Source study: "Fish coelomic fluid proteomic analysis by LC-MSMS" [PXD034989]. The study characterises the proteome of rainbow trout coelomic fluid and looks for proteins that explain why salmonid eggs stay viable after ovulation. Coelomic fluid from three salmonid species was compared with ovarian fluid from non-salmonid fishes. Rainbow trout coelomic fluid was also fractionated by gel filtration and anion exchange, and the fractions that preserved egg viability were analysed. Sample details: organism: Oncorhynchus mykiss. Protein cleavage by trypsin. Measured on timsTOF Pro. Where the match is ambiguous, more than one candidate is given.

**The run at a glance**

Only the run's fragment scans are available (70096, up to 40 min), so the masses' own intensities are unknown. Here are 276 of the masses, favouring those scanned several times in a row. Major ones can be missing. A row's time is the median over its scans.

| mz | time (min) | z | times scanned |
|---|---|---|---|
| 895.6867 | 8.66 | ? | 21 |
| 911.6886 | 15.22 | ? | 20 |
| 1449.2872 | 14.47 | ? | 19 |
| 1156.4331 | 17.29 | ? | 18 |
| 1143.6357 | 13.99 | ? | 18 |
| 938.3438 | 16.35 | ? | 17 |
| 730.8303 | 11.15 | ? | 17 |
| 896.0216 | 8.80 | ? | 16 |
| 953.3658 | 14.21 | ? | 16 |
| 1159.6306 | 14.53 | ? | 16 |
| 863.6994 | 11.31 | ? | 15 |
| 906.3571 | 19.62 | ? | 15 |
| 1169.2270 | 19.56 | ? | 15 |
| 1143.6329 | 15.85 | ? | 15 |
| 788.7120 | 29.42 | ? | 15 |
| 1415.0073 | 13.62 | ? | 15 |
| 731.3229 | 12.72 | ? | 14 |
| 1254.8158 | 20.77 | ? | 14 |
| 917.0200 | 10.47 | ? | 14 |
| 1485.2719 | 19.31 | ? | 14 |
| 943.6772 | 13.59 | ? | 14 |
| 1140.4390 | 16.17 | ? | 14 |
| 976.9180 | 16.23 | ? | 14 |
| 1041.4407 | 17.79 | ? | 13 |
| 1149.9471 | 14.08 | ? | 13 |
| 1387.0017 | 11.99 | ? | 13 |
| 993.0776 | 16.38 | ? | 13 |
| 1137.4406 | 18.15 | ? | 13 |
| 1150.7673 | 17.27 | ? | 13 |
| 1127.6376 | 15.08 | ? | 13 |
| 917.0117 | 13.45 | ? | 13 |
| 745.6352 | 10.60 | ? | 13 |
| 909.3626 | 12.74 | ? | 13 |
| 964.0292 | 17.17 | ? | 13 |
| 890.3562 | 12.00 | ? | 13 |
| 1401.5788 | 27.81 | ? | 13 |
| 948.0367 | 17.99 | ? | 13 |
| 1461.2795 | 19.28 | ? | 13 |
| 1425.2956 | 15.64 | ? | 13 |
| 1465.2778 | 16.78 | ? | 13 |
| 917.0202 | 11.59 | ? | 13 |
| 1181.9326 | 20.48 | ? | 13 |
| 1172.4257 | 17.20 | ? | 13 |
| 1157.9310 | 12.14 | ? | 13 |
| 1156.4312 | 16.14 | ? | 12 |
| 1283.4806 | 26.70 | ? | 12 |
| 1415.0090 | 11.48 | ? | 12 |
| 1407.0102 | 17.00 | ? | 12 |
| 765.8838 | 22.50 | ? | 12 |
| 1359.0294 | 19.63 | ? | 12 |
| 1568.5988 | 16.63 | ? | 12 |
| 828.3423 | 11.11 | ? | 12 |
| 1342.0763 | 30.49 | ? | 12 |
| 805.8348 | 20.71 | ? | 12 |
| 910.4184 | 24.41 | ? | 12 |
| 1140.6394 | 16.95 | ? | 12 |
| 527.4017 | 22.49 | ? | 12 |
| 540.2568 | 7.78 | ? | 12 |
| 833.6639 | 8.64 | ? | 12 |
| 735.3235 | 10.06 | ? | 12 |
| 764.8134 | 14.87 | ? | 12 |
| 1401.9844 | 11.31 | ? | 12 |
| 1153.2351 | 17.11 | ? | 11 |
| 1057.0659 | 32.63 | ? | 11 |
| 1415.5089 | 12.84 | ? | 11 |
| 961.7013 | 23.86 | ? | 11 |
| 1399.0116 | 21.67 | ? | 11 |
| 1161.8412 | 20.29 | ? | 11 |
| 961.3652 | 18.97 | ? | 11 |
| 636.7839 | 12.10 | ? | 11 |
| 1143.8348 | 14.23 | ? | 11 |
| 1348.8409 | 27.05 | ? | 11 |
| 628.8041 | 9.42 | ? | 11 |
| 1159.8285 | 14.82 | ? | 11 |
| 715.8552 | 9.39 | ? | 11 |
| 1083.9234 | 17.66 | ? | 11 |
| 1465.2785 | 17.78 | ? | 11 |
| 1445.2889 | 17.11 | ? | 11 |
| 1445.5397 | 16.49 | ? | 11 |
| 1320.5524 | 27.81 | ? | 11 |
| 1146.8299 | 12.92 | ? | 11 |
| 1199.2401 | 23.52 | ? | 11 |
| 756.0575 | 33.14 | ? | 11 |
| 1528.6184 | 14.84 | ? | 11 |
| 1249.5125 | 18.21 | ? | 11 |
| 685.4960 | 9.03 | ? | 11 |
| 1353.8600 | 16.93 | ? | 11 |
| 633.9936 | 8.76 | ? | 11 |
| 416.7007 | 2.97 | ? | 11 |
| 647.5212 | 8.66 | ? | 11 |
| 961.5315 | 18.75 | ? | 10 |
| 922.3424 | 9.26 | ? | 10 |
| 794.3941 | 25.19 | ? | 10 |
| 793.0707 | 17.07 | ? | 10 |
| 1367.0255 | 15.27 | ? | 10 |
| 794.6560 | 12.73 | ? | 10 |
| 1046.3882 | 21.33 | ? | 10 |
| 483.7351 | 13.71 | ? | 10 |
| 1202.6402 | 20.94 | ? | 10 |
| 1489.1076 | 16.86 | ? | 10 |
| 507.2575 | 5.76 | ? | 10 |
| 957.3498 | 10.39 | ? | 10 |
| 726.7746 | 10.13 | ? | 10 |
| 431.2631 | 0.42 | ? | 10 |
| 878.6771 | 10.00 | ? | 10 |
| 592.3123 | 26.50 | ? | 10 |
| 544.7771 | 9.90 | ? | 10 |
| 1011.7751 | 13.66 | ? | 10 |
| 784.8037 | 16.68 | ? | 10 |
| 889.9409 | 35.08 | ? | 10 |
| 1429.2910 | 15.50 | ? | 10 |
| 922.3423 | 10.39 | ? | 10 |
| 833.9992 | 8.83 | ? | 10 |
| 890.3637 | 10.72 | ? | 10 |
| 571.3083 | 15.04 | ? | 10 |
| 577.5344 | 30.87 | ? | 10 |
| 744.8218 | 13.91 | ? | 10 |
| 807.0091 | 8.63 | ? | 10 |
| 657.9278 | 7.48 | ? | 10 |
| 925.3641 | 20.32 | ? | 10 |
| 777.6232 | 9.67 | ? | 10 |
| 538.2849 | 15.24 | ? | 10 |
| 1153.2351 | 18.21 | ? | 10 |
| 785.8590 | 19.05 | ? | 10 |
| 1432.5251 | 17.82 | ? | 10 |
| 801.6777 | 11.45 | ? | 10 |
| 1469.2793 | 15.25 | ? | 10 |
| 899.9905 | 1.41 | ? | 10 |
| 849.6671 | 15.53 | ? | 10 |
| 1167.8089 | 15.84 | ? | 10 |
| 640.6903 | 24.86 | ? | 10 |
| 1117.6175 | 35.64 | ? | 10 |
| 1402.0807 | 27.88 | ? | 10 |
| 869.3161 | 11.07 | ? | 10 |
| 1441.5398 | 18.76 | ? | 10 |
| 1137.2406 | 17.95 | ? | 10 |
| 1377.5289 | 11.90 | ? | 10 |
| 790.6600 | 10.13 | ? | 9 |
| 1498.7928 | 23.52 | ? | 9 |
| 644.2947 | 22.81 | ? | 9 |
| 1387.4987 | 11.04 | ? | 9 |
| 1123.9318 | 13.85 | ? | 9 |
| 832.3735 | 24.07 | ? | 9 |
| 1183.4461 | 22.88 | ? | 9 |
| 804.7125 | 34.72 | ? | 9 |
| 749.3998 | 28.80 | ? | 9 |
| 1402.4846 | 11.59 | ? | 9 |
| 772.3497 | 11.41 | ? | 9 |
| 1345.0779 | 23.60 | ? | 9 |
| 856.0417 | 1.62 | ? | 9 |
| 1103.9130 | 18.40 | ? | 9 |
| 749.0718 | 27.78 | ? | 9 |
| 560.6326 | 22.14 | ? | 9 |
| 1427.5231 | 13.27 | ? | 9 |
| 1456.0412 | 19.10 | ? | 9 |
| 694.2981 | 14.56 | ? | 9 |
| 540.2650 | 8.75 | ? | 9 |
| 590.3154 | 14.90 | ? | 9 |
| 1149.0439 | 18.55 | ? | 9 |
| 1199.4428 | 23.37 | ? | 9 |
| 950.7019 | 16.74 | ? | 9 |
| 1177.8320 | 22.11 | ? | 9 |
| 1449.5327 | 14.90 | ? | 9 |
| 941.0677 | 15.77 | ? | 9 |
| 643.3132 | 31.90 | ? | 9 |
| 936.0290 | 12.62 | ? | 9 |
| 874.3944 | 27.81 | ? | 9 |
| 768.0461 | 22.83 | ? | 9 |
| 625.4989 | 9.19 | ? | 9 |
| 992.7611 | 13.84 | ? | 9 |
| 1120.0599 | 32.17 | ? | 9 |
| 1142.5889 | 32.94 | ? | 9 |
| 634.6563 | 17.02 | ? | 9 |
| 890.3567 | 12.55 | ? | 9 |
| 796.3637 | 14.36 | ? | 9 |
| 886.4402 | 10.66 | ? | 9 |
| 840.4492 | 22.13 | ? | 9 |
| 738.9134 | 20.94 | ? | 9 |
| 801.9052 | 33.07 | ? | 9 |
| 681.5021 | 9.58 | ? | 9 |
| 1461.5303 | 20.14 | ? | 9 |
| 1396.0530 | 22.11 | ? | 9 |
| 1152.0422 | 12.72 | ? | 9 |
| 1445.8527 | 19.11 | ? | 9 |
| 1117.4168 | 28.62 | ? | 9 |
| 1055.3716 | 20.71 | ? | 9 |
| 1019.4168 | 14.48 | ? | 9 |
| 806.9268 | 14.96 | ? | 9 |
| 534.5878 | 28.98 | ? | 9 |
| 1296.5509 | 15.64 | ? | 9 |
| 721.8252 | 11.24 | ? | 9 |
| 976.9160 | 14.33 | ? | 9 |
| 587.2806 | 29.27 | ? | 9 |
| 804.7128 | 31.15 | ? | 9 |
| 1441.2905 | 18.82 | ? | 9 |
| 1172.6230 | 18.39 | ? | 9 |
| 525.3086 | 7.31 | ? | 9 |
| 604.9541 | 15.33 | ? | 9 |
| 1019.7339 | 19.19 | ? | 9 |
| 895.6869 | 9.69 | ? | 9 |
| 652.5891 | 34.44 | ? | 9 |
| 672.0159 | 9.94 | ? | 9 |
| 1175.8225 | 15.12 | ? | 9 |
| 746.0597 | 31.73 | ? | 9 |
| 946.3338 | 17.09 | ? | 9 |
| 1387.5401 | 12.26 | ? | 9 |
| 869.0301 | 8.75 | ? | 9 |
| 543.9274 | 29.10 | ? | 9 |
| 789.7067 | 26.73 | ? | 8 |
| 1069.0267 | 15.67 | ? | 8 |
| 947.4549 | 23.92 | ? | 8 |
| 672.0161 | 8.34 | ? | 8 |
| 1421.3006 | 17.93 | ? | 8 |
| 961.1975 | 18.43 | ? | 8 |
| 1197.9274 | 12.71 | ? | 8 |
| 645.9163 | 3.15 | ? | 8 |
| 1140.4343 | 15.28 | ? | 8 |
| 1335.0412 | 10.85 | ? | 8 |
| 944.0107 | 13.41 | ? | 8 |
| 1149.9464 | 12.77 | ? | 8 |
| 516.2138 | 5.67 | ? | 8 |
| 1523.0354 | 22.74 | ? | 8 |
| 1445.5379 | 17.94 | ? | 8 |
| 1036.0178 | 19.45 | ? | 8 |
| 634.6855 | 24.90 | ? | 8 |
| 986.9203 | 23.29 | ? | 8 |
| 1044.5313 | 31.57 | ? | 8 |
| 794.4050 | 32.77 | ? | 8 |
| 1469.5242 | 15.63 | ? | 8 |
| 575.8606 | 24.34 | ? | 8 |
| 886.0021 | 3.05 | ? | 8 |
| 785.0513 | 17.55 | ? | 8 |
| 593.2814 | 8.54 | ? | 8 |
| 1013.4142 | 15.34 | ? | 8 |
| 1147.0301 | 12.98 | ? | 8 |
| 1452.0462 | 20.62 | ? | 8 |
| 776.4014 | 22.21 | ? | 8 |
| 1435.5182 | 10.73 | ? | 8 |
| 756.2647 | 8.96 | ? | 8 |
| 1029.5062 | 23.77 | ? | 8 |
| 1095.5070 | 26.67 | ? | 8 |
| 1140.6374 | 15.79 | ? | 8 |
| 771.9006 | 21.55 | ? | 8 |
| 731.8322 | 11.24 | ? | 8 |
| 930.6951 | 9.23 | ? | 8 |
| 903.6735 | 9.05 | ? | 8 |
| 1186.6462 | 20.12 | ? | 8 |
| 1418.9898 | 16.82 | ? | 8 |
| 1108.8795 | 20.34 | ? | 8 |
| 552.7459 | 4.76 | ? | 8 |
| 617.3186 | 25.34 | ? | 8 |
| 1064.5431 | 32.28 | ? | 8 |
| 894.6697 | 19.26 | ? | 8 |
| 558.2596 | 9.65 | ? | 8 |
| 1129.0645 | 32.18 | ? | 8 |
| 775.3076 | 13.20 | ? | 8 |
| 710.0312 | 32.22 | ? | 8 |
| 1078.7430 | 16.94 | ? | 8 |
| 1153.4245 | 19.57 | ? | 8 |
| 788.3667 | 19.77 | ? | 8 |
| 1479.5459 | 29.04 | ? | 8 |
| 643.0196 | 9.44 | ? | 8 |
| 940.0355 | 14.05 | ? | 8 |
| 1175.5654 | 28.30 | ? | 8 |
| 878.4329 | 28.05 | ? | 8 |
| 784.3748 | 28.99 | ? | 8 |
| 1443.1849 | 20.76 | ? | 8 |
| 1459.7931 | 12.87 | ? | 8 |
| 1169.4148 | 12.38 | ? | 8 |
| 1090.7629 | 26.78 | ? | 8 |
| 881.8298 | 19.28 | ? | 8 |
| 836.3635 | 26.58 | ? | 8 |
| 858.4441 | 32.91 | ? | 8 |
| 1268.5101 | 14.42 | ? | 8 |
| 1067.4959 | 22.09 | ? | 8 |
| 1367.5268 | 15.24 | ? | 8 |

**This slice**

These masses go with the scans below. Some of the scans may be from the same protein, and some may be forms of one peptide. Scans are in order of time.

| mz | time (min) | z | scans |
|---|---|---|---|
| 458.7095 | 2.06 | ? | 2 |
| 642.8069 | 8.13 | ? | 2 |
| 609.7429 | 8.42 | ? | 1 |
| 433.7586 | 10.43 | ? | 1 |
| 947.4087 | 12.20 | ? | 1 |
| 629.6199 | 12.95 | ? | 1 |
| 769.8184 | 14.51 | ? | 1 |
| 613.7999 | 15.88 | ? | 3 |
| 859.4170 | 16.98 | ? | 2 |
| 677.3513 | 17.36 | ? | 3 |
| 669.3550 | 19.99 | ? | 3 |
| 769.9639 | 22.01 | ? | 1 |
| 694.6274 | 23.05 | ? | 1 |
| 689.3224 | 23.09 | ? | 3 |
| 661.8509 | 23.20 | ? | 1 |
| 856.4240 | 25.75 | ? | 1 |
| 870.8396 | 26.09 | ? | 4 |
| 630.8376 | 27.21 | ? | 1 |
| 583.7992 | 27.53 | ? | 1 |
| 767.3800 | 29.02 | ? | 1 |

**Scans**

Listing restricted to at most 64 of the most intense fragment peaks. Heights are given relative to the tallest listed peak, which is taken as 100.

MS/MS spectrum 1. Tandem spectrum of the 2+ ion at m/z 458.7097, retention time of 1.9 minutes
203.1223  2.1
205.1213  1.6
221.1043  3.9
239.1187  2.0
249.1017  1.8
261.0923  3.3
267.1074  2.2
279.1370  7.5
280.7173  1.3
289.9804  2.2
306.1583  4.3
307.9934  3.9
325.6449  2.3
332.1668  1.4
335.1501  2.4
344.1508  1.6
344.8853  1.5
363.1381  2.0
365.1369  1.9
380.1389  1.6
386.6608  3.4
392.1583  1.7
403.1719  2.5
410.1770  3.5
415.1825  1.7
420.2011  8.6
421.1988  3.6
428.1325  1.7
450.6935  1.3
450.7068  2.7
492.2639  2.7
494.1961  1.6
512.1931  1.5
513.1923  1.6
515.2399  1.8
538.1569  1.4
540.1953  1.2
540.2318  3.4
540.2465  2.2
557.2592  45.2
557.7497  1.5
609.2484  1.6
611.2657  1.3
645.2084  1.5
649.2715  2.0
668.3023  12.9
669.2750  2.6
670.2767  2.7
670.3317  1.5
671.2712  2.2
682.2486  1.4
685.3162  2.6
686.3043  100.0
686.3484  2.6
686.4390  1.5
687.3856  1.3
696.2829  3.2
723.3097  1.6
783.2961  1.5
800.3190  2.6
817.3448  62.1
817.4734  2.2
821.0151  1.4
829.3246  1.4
Sequence: VMEHNMR - confident, 98%
Fragment ions: 203.1223: a2 | 261.0923: internal ME | 267.1074: internal EH | 279.1370: y4++ | 306.1583: y2 | 332.1668: a3 | 363.1381: b6-NH3++ | 403.1719: y3-NH3 | 420.2011: y3 | 512.1931: internal MEHN | 540.2318: y4-NH3 | 557.2592: y4 | 611.2657: b5 | 668.3023: y5-H2O | 669.2750: y5-NH3 | 686.3043: y5 | 800.3190: y6-NH3 | 817.3448: y6

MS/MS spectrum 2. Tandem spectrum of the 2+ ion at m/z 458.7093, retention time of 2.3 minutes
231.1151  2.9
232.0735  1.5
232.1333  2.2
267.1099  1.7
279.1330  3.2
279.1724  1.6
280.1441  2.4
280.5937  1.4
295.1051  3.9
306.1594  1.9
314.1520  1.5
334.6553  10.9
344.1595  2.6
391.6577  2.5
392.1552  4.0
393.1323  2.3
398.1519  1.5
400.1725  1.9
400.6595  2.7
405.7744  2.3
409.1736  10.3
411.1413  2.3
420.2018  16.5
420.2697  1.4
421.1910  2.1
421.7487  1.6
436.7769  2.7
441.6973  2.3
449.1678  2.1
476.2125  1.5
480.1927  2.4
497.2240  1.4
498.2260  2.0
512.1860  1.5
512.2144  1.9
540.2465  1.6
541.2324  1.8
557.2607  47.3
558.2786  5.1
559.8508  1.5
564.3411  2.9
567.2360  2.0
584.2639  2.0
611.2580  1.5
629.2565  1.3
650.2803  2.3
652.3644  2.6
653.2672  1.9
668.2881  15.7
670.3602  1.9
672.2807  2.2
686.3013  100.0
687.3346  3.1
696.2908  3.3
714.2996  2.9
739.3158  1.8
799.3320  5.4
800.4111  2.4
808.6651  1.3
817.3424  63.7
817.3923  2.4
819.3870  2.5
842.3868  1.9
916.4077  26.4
Same precursor as scan 1 and at about the same time. Shared peaks include that scan's b5, y2, y3, y4, y4++, y5 and y6.
Sequence: VMEHNMR - confident, 99%
Fragment ions: 231.1151: b2 | 267.1099: internal EH | 279.1330: y4++ | 306.1594: y2 | 400.1725: y6-H2O++ | 400.6595: y6-NH3++ | 409.1736: y6++ | 420.2018: y3 | 557.2607: y4 | 611.2580: b5 | 668.2881: y5-H2O | 686.3013: y5 | 799.3320: y6-H2O | 817.3424: y6 | 916.4077: prec

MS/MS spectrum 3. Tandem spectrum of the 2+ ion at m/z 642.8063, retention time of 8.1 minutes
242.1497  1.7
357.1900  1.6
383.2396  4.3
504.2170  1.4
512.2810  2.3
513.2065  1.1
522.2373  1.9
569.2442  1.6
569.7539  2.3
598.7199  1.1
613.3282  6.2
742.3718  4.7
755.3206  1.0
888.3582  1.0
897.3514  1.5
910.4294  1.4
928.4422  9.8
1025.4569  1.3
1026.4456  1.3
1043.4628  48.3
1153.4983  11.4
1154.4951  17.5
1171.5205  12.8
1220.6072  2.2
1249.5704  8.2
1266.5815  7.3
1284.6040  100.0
Sequence: LQDGEETEVHK - confident, 99%
Fragment ions: 242.1497: b2 | 383.2396: y3 | 512.2810: y4 | 522.2373: y9++ | 569.7539: b10++ | 613.3282: y5 | 742.3718: y6 | 755.3206: b7-H2O | 910.4294: y8-H2O | 928.4422: y8 | 1025.4569: y9-H2O | 1026.4456: y9-NH3 | 1043.4628: y9 | 1154.4951: y10-NH3 | 1171.5205: y10 | 1284.6040: prec

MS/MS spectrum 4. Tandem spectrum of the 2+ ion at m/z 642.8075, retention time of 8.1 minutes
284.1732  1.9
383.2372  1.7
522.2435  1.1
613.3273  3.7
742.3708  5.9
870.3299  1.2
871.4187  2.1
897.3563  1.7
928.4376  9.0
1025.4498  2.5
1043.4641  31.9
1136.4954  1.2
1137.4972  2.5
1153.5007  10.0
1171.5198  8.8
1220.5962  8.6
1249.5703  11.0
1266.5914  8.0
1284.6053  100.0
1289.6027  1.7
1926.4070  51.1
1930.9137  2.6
Same precursor as scan 3 and at about the same time. Recurring here: scan 3's y3, y5, y6, y8, y9, y9++ and y10.
Sequence: LQDGEETEVHK - confident, 99%
Fragment ions: 284.1732: y2 | 383.2372: y3 | 522.2435: y9++ | 613.3273: y5 | 742.3708: y6 | 871.4187: y7 | 928.4376: y8 | 1025.4498: y9-H2O | 1043.4641: y9 | 1153.5007: y10-H2O | 1171.5198: y10 | 1284.6053: prec

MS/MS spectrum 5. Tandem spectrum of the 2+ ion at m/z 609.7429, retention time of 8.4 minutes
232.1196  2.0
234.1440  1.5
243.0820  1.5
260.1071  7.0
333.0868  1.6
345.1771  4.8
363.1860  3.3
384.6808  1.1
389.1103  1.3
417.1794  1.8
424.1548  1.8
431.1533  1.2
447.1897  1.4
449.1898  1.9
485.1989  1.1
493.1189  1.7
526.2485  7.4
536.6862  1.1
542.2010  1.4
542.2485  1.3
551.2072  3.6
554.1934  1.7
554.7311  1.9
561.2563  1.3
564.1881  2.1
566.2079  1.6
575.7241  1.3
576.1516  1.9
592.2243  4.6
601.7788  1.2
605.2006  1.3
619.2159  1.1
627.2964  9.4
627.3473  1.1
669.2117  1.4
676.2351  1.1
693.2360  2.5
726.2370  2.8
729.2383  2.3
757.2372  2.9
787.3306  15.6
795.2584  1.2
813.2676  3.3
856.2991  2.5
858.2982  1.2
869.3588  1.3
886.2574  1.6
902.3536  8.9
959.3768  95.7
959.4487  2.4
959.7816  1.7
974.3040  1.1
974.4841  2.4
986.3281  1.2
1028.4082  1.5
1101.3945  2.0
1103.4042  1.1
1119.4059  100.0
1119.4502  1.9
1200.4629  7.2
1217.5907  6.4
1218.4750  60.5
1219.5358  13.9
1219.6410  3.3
Sequence: VC(+57.02)GDC(+57.02)TYESK - confident, 99%
Fragment ions: 234.1440: y2 | 260.1071: b2 | 333.0868: internal C(+57.02)GD | 345.1771: y3-H2O | 363.1860: y3 | 493.1189: internal C(+57.02)GDC(+57.02) | 526.2485: y4 | 551.2072: y9-H2O++ | 554.1934: internal C(+57.02)TYE | 627.2964: y5 | 693.2360: b6 | 787.3306: y6 | 856.2991: b7 | 902.3536: y7 | 959.3768: y8 | 1101.3945: y9-H2O | 1119.4059: y9 | 1218.4750: prec

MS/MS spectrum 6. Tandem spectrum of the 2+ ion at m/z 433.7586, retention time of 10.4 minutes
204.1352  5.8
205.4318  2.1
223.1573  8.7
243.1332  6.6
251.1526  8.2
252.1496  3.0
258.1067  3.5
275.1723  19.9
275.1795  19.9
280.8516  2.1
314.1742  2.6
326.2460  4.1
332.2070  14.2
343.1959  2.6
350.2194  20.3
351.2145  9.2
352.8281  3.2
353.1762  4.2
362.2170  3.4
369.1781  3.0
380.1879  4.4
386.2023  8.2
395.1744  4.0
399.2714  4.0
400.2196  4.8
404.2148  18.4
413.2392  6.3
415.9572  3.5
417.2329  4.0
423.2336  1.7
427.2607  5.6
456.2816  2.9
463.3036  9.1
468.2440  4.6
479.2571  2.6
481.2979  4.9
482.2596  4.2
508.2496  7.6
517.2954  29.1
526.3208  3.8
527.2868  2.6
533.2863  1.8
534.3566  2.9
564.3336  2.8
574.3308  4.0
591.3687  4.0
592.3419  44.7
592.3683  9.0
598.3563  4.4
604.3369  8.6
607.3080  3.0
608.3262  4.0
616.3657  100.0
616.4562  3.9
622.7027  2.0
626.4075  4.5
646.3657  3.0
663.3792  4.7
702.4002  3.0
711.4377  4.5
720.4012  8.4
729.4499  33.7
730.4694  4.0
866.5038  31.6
Sequence: HIVLEAGK - confident, 99%
Fragment ions: 204.1352: y2 | 223.1573: a2 | 243.1332: internal LE | 251.1526: b2 | 258.1067: internal EAG | 275.1723: y3 | 326.2460: internal IVL | 332.2070: b3-H2O | 350.2194: b3 | 386.2023: y4-H2O | 404.2148: y4 | 413.2392: internal VLEA | 463.3036: b4 | 517.2954: y5 | 574.3308: b5-H2O | 592.3419: b5 | 598.3563: y6-H2O | 616.3657: y6 | 663.3792: b6 | 702.4002: b7-H2O | 711.4377: y7-H2O | 720.4012: b7 | 729.4499: y7 | 866.5038: prec

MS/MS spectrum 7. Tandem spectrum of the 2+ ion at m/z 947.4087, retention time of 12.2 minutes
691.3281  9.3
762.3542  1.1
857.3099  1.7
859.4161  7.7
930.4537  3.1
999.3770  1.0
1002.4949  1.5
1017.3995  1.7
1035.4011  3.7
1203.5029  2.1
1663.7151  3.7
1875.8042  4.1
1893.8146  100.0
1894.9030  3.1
Sequence: ETGPSC(+57.02)SSSAAPAPGDTSSK - probable, 90%
Fragment ions: 691.3281: y7 | 762.3542: y8 | 859.4161: y9 | 930.4537: y10 | 1017.3995: b11-H2O | 1035.4011: b11 | 1203.5029: b13 | 1663.7151: y18 | 1893.8146: prec

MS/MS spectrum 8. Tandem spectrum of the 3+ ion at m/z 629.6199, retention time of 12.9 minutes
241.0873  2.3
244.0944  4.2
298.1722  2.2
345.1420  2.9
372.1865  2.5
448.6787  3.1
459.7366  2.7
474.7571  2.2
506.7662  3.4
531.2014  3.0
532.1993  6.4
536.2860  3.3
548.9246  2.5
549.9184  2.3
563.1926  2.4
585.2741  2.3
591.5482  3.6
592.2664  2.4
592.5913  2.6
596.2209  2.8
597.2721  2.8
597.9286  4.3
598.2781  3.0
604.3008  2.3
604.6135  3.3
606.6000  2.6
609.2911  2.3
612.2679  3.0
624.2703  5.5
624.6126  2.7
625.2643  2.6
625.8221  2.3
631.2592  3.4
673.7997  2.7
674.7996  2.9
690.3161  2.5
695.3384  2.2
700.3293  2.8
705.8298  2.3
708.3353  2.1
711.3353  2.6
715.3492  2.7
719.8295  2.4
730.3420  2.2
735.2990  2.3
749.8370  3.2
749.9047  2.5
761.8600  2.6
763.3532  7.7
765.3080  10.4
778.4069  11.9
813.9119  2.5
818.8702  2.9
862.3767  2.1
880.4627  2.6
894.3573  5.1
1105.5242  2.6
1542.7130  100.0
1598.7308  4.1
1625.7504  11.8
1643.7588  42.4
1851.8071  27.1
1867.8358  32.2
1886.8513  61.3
Sequence: DQTPVTHTLEPHHC(+57.02)SQ - probable, 90%
Fragment ions: 244.0944: b2 | 345.1420: b3 | 531.2014: y4 | 536.2860: internal PVTHT | 673.7997: y11++ | 763.3532: y13-NH3++ | 765.3080: y6 | 818.8702: b14-NH3++ | 862.3767: b15-NH3++ | 894.3573: y7 | 1105.5242: b10-NH3 | 1542.7130: y13 | 1625.7504: y14-H2O | 1643.7588: y14 | 1886.8513: prec

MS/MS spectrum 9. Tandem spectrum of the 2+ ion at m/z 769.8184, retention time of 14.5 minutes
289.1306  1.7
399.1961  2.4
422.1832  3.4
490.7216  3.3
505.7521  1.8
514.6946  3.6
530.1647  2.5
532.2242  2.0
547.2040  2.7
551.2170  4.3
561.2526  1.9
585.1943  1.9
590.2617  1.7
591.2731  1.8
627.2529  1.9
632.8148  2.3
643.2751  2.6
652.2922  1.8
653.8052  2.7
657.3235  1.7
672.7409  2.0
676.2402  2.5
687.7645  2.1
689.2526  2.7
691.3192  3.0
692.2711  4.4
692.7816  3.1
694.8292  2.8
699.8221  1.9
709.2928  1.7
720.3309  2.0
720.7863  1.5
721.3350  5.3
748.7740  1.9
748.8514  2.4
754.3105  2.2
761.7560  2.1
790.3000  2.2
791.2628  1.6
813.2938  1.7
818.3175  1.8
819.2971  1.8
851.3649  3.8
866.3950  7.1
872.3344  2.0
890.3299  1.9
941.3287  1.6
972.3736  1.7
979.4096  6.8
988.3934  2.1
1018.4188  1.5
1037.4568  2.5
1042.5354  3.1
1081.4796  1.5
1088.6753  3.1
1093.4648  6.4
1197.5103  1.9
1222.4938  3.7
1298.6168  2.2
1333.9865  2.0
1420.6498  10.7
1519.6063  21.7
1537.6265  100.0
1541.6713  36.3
Sequence: VGC(+57.02)EGGEEGLEC(+57.02)SR - probable, 90%
Fragment ions: 289.1306: a3 | 422.1832: y3 | 551.2170: y4 | 689.2526: b7 | 721.3350: y6 | 979.4096: y8 | 988.3934: b10 | 1018.4188: y9-H2O | 1093.4648: y10 | 1222.4938: y11

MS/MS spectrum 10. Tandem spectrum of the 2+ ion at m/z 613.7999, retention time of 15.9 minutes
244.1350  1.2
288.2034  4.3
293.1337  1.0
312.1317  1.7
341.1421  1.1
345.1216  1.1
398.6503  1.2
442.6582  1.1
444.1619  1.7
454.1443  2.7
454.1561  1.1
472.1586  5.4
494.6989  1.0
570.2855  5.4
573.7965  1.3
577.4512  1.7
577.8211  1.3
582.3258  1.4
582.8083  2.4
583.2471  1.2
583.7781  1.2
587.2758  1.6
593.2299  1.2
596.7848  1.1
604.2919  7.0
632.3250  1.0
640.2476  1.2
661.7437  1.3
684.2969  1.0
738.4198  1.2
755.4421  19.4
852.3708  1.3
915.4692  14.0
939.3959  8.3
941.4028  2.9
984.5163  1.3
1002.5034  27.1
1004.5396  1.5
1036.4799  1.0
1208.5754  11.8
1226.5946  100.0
Sequence: SHSC(+57.02)PAALDIR - confident, 99%
Fragment ions: 288.2034: y2 | 312.1317: b3 | 345.1216: internal SC(+57.02)P | 454.1561: b4-H2O | 472.1586: b4 | 570.2855: y10++ | 640.2476: b6 | 738.4198: y7-NH3 | 755.4421: y7 | 915.4692: y8 | 939.3959: b9 | 1002.5034: y9 | 1226.5946: prec

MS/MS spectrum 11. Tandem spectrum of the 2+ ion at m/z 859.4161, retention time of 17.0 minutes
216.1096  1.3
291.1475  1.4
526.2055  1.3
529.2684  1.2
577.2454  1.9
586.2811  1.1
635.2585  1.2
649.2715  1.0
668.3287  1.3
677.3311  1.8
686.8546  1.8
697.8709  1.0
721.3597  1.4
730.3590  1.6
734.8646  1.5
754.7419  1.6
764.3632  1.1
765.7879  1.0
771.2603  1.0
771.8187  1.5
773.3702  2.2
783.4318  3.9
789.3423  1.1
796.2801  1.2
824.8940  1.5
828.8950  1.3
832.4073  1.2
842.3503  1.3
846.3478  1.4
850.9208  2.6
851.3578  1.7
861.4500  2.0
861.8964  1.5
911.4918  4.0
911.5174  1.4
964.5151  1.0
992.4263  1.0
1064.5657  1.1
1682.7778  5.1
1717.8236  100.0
Sequence: ATSSETTEQGLESLHK - probable, 90%
Fragment ions: 577.2454: b6 | 677.3311: y12-H2O++ | 764.3632: y14-H2O++ | 773.3702: y14++ | 783.4318: y7 | 911.4918: y8 | 1717.8236: prec

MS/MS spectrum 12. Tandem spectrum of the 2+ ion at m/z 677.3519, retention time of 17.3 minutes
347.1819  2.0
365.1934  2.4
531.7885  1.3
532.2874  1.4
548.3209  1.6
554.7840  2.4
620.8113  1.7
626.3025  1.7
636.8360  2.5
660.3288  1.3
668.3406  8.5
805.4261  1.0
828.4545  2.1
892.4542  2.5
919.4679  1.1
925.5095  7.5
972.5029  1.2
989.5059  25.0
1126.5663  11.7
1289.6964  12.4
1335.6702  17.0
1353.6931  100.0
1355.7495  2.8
Sequence: LNHPSQELM(+15.99)LR - confident, 99%
Fragment ions: 347.1819: b3-H2O | 365.1934: b3 | 548.3209: y4 | 554.7840: y9-H2O++ | 620.8113: y10++ | 660.3288: y5-NH3 | 668.3406: prec-H2O++ | 805.4261: y6 | 828.4545: y7-CH4SO | 892.4542: y7 | 919.4679: b8 | 925.5095: y8-CH4SO | 989.5059: y8 | 1126.5663: y9 | 1353.6931: prec

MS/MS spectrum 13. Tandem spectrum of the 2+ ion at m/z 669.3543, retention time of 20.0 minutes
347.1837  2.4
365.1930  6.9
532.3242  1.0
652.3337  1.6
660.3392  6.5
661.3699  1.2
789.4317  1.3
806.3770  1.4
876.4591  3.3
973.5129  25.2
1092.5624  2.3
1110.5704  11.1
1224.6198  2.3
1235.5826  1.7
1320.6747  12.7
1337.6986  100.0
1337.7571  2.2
Against scan 12, the neutral mass is about 16.00 Da lighter. Recurring here: scan 12's b3. Shifted by that mass: scan 12's y4 to 532.3242, y6 to 789.4317, y7 to 876.4591, y8 to 973.5129, y9 to 1110.5704.
Sequence: LNHPSQELMLR - confident, 99%
Fragment ions: 347.1837: b3-H2O | 365.1930: b3 | 532.3242: y4 | 661.3699: y5 | 789.4317: y6 | 806.3770: b7 | 876.4591: y7 | 973.5129: y8 | 1092.5624: y9-H2O | 1110.5704: y9 | 1224.6198: y10 | 1337.6986: prec

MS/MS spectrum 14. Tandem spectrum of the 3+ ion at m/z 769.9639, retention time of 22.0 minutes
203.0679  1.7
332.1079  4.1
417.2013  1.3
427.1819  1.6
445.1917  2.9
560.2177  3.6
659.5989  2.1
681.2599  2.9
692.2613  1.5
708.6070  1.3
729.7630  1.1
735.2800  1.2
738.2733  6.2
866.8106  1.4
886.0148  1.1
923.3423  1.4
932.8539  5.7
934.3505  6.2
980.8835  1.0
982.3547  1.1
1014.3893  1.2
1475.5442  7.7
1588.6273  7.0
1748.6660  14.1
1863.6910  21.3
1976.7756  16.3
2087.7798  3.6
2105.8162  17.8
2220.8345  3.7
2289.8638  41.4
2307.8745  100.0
Sequence: SDELDC(+57.02)LNSMEGC(+57.02)THHC(+57.02)DK - confident, 99%
Fragment ions: 203.0679: b2 | 332.1079: b3 | 417.2013: a4 | 427.1819: b4-H2O | 445.1917: b4 | 560.2177: b5 | 659.5989: y16+++ | 681.2599: y11++ | 729.7630: y12-NH3++ | 738.2733: y12++ | 866.8106: b15-NH3++ | 923.3423: y15-H2O++ | 1014.3893: y8 | 1475.5442: y12 | 1588.6273: y13 | 1748.6660: y14 | 1863.6910: y15 | 1976.7756: y16 | 2087.7798: y17-H2O | 2105.8162: y17 | 2220.8345: y18 | 2307.8745: prec

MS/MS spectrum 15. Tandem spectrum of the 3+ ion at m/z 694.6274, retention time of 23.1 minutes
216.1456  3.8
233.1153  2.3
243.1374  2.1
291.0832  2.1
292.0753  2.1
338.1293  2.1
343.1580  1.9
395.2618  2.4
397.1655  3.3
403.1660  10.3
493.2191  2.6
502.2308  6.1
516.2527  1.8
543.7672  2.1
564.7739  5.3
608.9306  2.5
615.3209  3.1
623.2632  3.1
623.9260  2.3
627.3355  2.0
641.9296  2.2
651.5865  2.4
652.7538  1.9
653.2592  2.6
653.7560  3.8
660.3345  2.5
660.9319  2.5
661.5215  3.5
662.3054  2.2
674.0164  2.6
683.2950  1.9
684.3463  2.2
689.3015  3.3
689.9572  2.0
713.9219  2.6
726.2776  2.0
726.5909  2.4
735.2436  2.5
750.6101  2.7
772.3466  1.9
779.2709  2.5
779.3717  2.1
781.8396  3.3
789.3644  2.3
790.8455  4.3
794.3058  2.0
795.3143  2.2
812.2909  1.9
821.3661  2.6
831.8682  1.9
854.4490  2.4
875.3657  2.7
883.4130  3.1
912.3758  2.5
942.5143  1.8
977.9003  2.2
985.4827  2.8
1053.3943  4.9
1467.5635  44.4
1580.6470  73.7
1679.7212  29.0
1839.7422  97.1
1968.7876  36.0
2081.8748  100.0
Sequence: IEC(+57.02)VLYNHVC(+57.02)DGEADC(+57.02)K - confident, 99%
Fragment ions: 243.1374: b2 | 397.1655: internal HVC(+57.02) | 403.1660: b3 | 502.2308: b4 | 564.7739: b9++ | 615.3209: b5 | 652.7538: y11++ | 653.2592: y11++ isotope | 653.7560: y11++ 2nd isotope | 794.3058: y7 | 1053.3943: y9 | 1467.5635: y12 | 1580.6470: y13 | 1679.7212: y14 | 1839.7422: y15 | 1968.7876: y16 | 2081.8748: prec

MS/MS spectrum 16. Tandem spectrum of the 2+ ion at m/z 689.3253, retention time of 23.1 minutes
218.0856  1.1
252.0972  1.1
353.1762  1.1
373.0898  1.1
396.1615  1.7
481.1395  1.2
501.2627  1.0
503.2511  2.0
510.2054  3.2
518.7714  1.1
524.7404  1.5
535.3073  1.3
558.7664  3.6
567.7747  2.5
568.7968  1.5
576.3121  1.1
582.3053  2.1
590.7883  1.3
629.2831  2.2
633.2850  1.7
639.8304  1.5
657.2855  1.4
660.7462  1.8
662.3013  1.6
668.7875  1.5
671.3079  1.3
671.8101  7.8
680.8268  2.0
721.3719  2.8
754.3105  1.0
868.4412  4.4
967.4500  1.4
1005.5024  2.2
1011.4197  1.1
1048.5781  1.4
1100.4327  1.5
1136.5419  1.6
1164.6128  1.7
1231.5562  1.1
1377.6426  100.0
Sequence: GWEHFGETSSLK - confident, 99%
Fragment ions: 503.2511: y9++ | 510.2054: b4 | 535.3073: y5 | 558.7664: y10-H2O++ | 567.7747: y10++ | 629.2831: a5 | 657.2855: b5 | 721.3719: y7 | 868.4412: y8 | 1005.5024: y9 | 1100.4327: b10-H2O | 1231.5562: b11 | 1377.6426: prec

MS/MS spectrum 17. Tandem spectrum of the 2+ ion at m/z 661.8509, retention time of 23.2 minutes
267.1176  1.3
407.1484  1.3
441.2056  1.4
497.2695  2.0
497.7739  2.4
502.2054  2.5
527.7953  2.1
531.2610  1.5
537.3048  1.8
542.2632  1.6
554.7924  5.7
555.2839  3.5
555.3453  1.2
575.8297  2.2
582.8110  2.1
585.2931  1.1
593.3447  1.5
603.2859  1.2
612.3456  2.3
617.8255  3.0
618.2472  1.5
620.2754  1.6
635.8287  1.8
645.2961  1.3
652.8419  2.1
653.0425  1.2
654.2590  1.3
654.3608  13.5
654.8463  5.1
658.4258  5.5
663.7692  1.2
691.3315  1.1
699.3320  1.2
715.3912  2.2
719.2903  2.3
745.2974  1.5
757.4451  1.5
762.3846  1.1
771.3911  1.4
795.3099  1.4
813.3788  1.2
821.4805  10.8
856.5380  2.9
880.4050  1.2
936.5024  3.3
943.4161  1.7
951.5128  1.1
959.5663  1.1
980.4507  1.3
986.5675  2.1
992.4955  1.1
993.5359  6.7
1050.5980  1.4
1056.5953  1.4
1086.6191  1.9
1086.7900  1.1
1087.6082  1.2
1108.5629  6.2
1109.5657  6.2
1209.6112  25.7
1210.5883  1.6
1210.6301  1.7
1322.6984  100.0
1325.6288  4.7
Sequence: LTDGDYELLKR - confident, 99%
Fragment ions: 497.2695: y8++ | 497.7739: y8++ isotope | 502.2054: b5 | 554.7924: y9++ | 652.8419: prec-H2O++ | 658.4258: y5 | 821.4805: y6 | 936.5024: y7 | 993.5359: y8 | 1108.5629: y9 | 1109.5657: y9 isotope | 1209.6112: y10 | 1322.6984: prec

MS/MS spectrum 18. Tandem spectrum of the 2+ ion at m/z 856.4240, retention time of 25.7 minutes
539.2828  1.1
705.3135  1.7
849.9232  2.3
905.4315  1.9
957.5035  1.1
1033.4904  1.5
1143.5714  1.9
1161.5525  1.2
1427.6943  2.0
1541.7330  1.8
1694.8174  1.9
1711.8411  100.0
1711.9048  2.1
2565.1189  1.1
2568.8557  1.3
Sequence: AVNHFADLTNEEVPR - probable, 90%
Fragment ions: 957.5035: y8 | 1143.5714: y10 | 1427.6943: y12 | 1541.7330: y13 | 1711.8411: prec

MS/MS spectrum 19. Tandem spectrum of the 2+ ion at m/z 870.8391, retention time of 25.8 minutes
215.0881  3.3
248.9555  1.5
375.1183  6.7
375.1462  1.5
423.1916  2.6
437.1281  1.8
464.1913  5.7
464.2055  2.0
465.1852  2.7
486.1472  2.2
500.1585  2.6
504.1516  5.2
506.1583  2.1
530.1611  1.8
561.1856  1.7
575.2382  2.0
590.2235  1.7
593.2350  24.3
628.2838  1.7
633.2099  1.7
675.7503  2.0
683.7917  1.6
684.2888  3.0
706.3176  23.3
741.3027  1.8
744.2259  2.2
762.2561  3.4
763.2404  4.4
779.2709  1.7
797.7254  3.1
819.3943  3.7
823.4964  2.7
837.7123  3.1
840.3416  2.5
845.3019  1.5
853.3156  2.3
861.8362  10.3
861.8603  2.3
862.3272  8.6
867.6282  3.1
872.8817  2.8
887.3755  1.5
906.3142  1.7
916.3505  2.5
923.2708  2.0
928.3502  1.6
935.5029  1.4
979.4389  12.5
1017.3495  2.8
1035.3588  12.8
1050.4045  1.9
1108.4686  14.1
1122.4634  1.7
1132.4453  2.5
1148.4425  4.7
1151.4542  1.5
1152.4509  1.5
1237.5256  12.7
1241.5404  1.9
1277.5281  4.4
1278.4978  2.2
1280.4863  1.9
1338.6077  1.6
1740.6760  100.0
Sequence: DGSDEEEC(+57.02)ILEC(+57.02)ER - confident, 99%
Fragment ions: 375.1183: b4 | 464.1913: y3 | 486.1472: b5-H2O | 504.1516: b5 | 593.2350: y4 | 633.2099: b6 | 683.7917: y10++ | 706.3176: y5 | 741.3027: y11++ | 744.2259: b7-H2O | 762.2561: b7 | 819.3943: y6 | 861.8362: prec-H2O++ | 862.3272: prec-NH3++ | 979.4389: y7 | 1017.3495: b9-H2O | 1035.3588: b9 | 1108.4686: y8 | 1148.4425: b10 | 1237.5256: y9 | 1740.6760: prec

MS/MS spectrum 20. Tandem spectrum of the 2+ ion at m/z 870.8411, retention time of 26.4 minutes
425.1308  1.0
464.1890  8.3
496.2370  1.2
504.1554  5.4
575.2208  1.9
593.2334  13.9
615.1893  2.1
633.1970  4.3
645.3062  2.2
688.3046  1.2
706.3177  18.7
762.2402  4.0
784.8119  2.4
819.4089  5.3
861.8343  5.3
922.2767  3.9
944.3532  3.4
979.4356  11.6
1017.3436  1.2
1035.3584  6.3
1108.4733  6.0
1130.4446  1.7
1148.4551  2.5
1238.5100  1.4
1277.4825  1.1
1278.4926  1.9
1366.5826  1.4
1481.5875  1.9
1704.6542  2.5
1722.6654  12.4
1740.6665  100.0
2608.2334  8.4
The same precursor as scan 19. Recurring here: scan 19's b9, b10, y3, y4, y5, y6, y7 and y8.
Sequence: DGSDEEEC(+57.02)ILEC(+57.02)ER - confident, 99%
Fragment ions: 464.1890: y3 | 504.1554: b5 | 575.2208: y4-H2O | 593.2334: y4 | 615.1893: b6-H2O | 633.1970: b6 | 688.3046: y5-H2O | 706.3177: y5 | 762.2402: b7 | 784.8119: y12++ | 819.4089: y6 | 861.8343: prec-H2O++ | 922.2767: b8 | 979.4356: y7 | 1017.3436: b9-H2O | 1035.3584: b9 | 1108.4733: y8 | 1130.4446: b10-H2O | 1148.4551: b10 | 1277.4825: b11 | 1481.5875: y11 | 1740.6665: prec

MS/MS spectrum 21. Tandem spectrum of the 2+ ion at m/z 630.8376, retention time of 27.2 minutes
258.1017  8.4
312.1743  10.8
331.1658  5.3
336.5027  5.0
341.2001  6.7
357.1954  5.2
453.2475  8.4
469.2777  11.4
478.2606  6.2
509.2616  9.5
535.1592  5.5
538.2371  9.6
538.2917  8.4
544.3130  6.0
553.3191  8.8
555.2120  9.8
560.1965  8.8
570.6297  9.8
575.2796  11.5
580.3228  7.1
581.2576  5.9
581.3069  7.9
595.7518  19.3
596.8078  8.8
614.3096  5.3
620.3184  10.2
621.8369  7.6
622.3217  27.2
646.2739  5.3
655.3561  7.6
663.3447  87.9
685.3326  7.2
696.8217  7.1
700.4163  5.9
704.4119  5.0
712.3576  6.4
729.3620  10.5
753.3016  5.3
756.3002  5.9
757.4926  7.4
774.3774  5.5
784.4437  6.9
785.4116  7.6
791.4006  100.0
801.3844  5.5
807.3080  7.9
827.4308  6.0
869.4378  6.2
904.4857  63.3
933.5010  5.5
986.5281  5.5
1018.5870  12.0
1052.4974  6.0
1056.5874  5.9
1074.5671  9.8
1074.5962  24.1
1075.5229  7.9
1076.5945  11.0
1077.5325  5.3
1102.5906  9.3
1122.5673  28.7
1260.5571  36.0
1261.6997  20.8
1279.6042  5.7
Sequence: WGLLQGQTTTR - confident, 99%
Fragment ions: 357.1954: b3 | 478.2606: y4 | 580.3228: b5-H2O | 581.3069: b5-NH3 | 621.8369: prec-H2O++ | 622.3217: prec-NH3++ | 655.3561: b6 | 663.3447: y6 | 774.3774: y7-NH3 | 791.4006: y7 | 904.4857: y8 | 1056.5874: y10-H2O | 1074.5962: y10

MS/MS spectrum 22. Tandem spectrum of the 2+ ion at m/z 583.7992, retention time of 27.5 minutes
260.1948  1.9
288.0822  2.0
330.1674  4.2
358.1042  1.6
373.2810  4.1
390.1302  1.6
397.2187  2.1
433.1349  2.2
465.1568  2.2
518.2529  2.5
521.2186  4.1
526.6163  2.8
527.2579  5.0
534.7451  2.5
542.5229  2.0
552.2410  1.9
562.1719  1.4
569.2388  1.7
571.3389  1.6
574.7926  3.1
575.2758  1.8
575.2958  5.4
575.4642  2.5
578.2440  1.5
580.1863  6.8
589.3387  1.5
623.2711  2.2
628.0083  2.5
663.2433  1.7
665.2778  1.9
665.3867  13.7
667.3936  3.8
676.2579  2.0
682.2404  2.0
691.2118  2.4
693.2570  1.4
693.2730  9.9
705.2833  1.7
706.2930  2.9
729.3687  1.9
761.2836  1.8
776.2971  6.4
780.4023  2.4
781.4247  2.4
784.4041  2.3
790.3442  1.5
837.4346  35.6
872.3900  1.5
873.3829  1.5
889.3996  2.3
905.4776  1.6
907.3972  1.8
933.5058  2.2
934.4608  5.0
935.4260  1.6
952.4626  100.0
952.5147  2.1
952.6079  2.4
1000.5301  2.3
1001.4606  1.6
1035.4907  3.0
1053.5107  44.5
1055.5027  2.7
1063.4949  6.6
Relative to scan 17, this peptide measures about 156.10 Da lighter. Shifted by that mass: scan 17's y6 to 665.3867 (y5 here), y8 to 837.4346 (y7 here), y9 to 952.4626 (y8 here), y10 to 1053.5107 (y9 here).
Sequence: LTDGDYELLK - confident, 99%
Fragment ions: 260.1948: y2 | 288.0822: internal DGD | 330.1674: b3 | 373.2810: y3 | 518.2529: y9-H2O++ | 527.2579: y9++ | 574.7926: prec-H2O++ | 665.2778: b6 | 665.3867: y5 | 837.4346: y7 | 889.3996: b8-H2O | 907.3972: b8 | 952.4626: y8 | 1035.4907: y9-H2O | 1053.5107: y9

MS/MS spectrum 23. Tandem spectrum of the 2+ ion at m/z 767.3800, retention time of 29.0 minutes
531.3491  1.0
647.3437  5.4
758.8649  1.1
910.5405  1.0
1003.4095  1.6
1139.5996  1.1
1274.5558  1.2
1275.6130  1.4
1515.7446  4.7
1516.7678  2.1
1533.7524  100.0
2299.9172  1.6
Sequence: (-17.03)-QEPGDNHEILASLK - probable, 90%
Fragment ions: 531.3491: y5 | 647.3437: y12++ | 758.8649: prec-NH3++ | 910.5405: y8 | 1003.4095: b9 | 1139.5996: y10 | 1274.5558: b12 | 1533.7524: prec

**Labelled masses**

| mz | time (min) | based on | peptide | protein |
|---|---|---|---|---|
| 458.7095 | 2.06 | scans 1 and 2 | VMEHNMR | Cystein proteinase inhibitor protein salarin (A0A8C7UKT1) |
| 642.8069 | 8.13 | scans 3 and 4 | LQDGEETEVHK | Cystein proteinase inhibitor protein salarin (A0A8C7UKT1) |
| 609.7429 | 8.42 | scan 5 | VC(+57.02)GDC(+57.02)TYESK | SELENOP |
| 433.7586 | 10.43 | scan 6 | HIVLEAGK | ADF-H domain-containing protein (A0A060YDZ1) |
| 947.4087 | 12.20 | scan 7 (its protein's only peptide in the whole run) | ETGPSC(+57.02)SSSAAPAPGDTSSK | Protein phosphatase 1G (A0A8C7U0H5) (rests on one peptide) |
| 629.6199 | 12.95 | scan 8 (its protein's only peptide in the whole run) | DQTPVTHTLEPHHC(+57.02)SQ | Ig-like domain-containing protein (A0A8C7R4F5) (rests on one peptide) |
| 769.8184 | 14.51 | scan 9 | VGC(+57.02)EGGEEGLEC(+57.02)SR | von Willebrand factor (A0A8C7STA7) |
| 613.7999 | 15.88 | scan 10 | SHSC(+57.02)PAALDIR | SHBGb |
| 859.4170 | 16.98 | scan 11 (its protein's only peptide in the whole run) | ATSSETTEQGLESLHK | Actin-related protein 2/3 complex subunit (A0A8K9UYK8) (rests on one peptide) |
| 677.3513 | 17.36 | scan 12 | LNHPSQELM(+15.99)LR | SHBGb |
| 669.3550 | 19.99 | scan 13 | LNHPSQELMLR | SHBGb |
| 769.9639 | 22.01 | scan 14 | SDELDC(+57.02)LNSMEGC(+57.02)THHC(+57.02)DK | EGF-like domain-containing protein (A0A8C7LTB3) |
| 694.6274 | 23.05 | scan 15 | IEC(+57.02)VLYNHVC(+57.02)DGEADC(+57.02)K | EGF-like domain-containing protein (A0A8C7LTB3) |
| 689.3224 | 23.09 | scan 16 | GWEHFGETSSLK | PGRP-L2 |
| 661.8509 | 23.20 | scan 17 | LTDGDYELLKR | SHBGb |
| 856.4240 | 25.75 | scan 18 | AVNHFADLTNEEVPR | Cystein proteinase inhibitor protein salarin (A0A8C7UKT1) |
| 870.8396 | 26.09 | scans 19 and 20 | DGSDEEEC(+57.02)ILEC(+57.02)ER | EGF-like domain-containing protein (A0A8C7LTB3) |
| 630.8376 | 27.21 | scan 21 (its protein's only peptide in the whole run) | WGLLQGQTTTR | Simple type II keratin K8a (S1) (Q90YH3) (rests on one peptide) |
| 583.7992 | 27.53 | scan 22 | LTDGDYELLK | SHBGb |
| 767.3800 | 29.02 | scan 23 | (-17.03)-QEPGDNHEILASLK | Glutathione peroxidase (A0A8K9UR32) |

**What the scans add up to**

- Scans 1, 2, 3, 4 and 18: 3 peptides of Cystein proteinase inhibitor protein salarin (A0A8C7UKT1, Oncorhynchus mykiss). These scans cover residues 65-71, 82-96 and 262-272 of its 349 residues.
- Scans 10, 12, 13, 17 and 22: 4 peptides of Sex hormone-binding globulin beta form (SHBGb, A5JUT5, Oncorhynchus mykiss). These scans cover residues 286-296, 341-351 and 399-409 of its 412 residues.
- Scans 14, 15, 19 and 20: 3 peptides of EGF-like domain-containing protein (A0A8C7LTB3, Oncorhynchus mykiss). These scans cover residues 232-262 and 290-308 of its 1388 residues.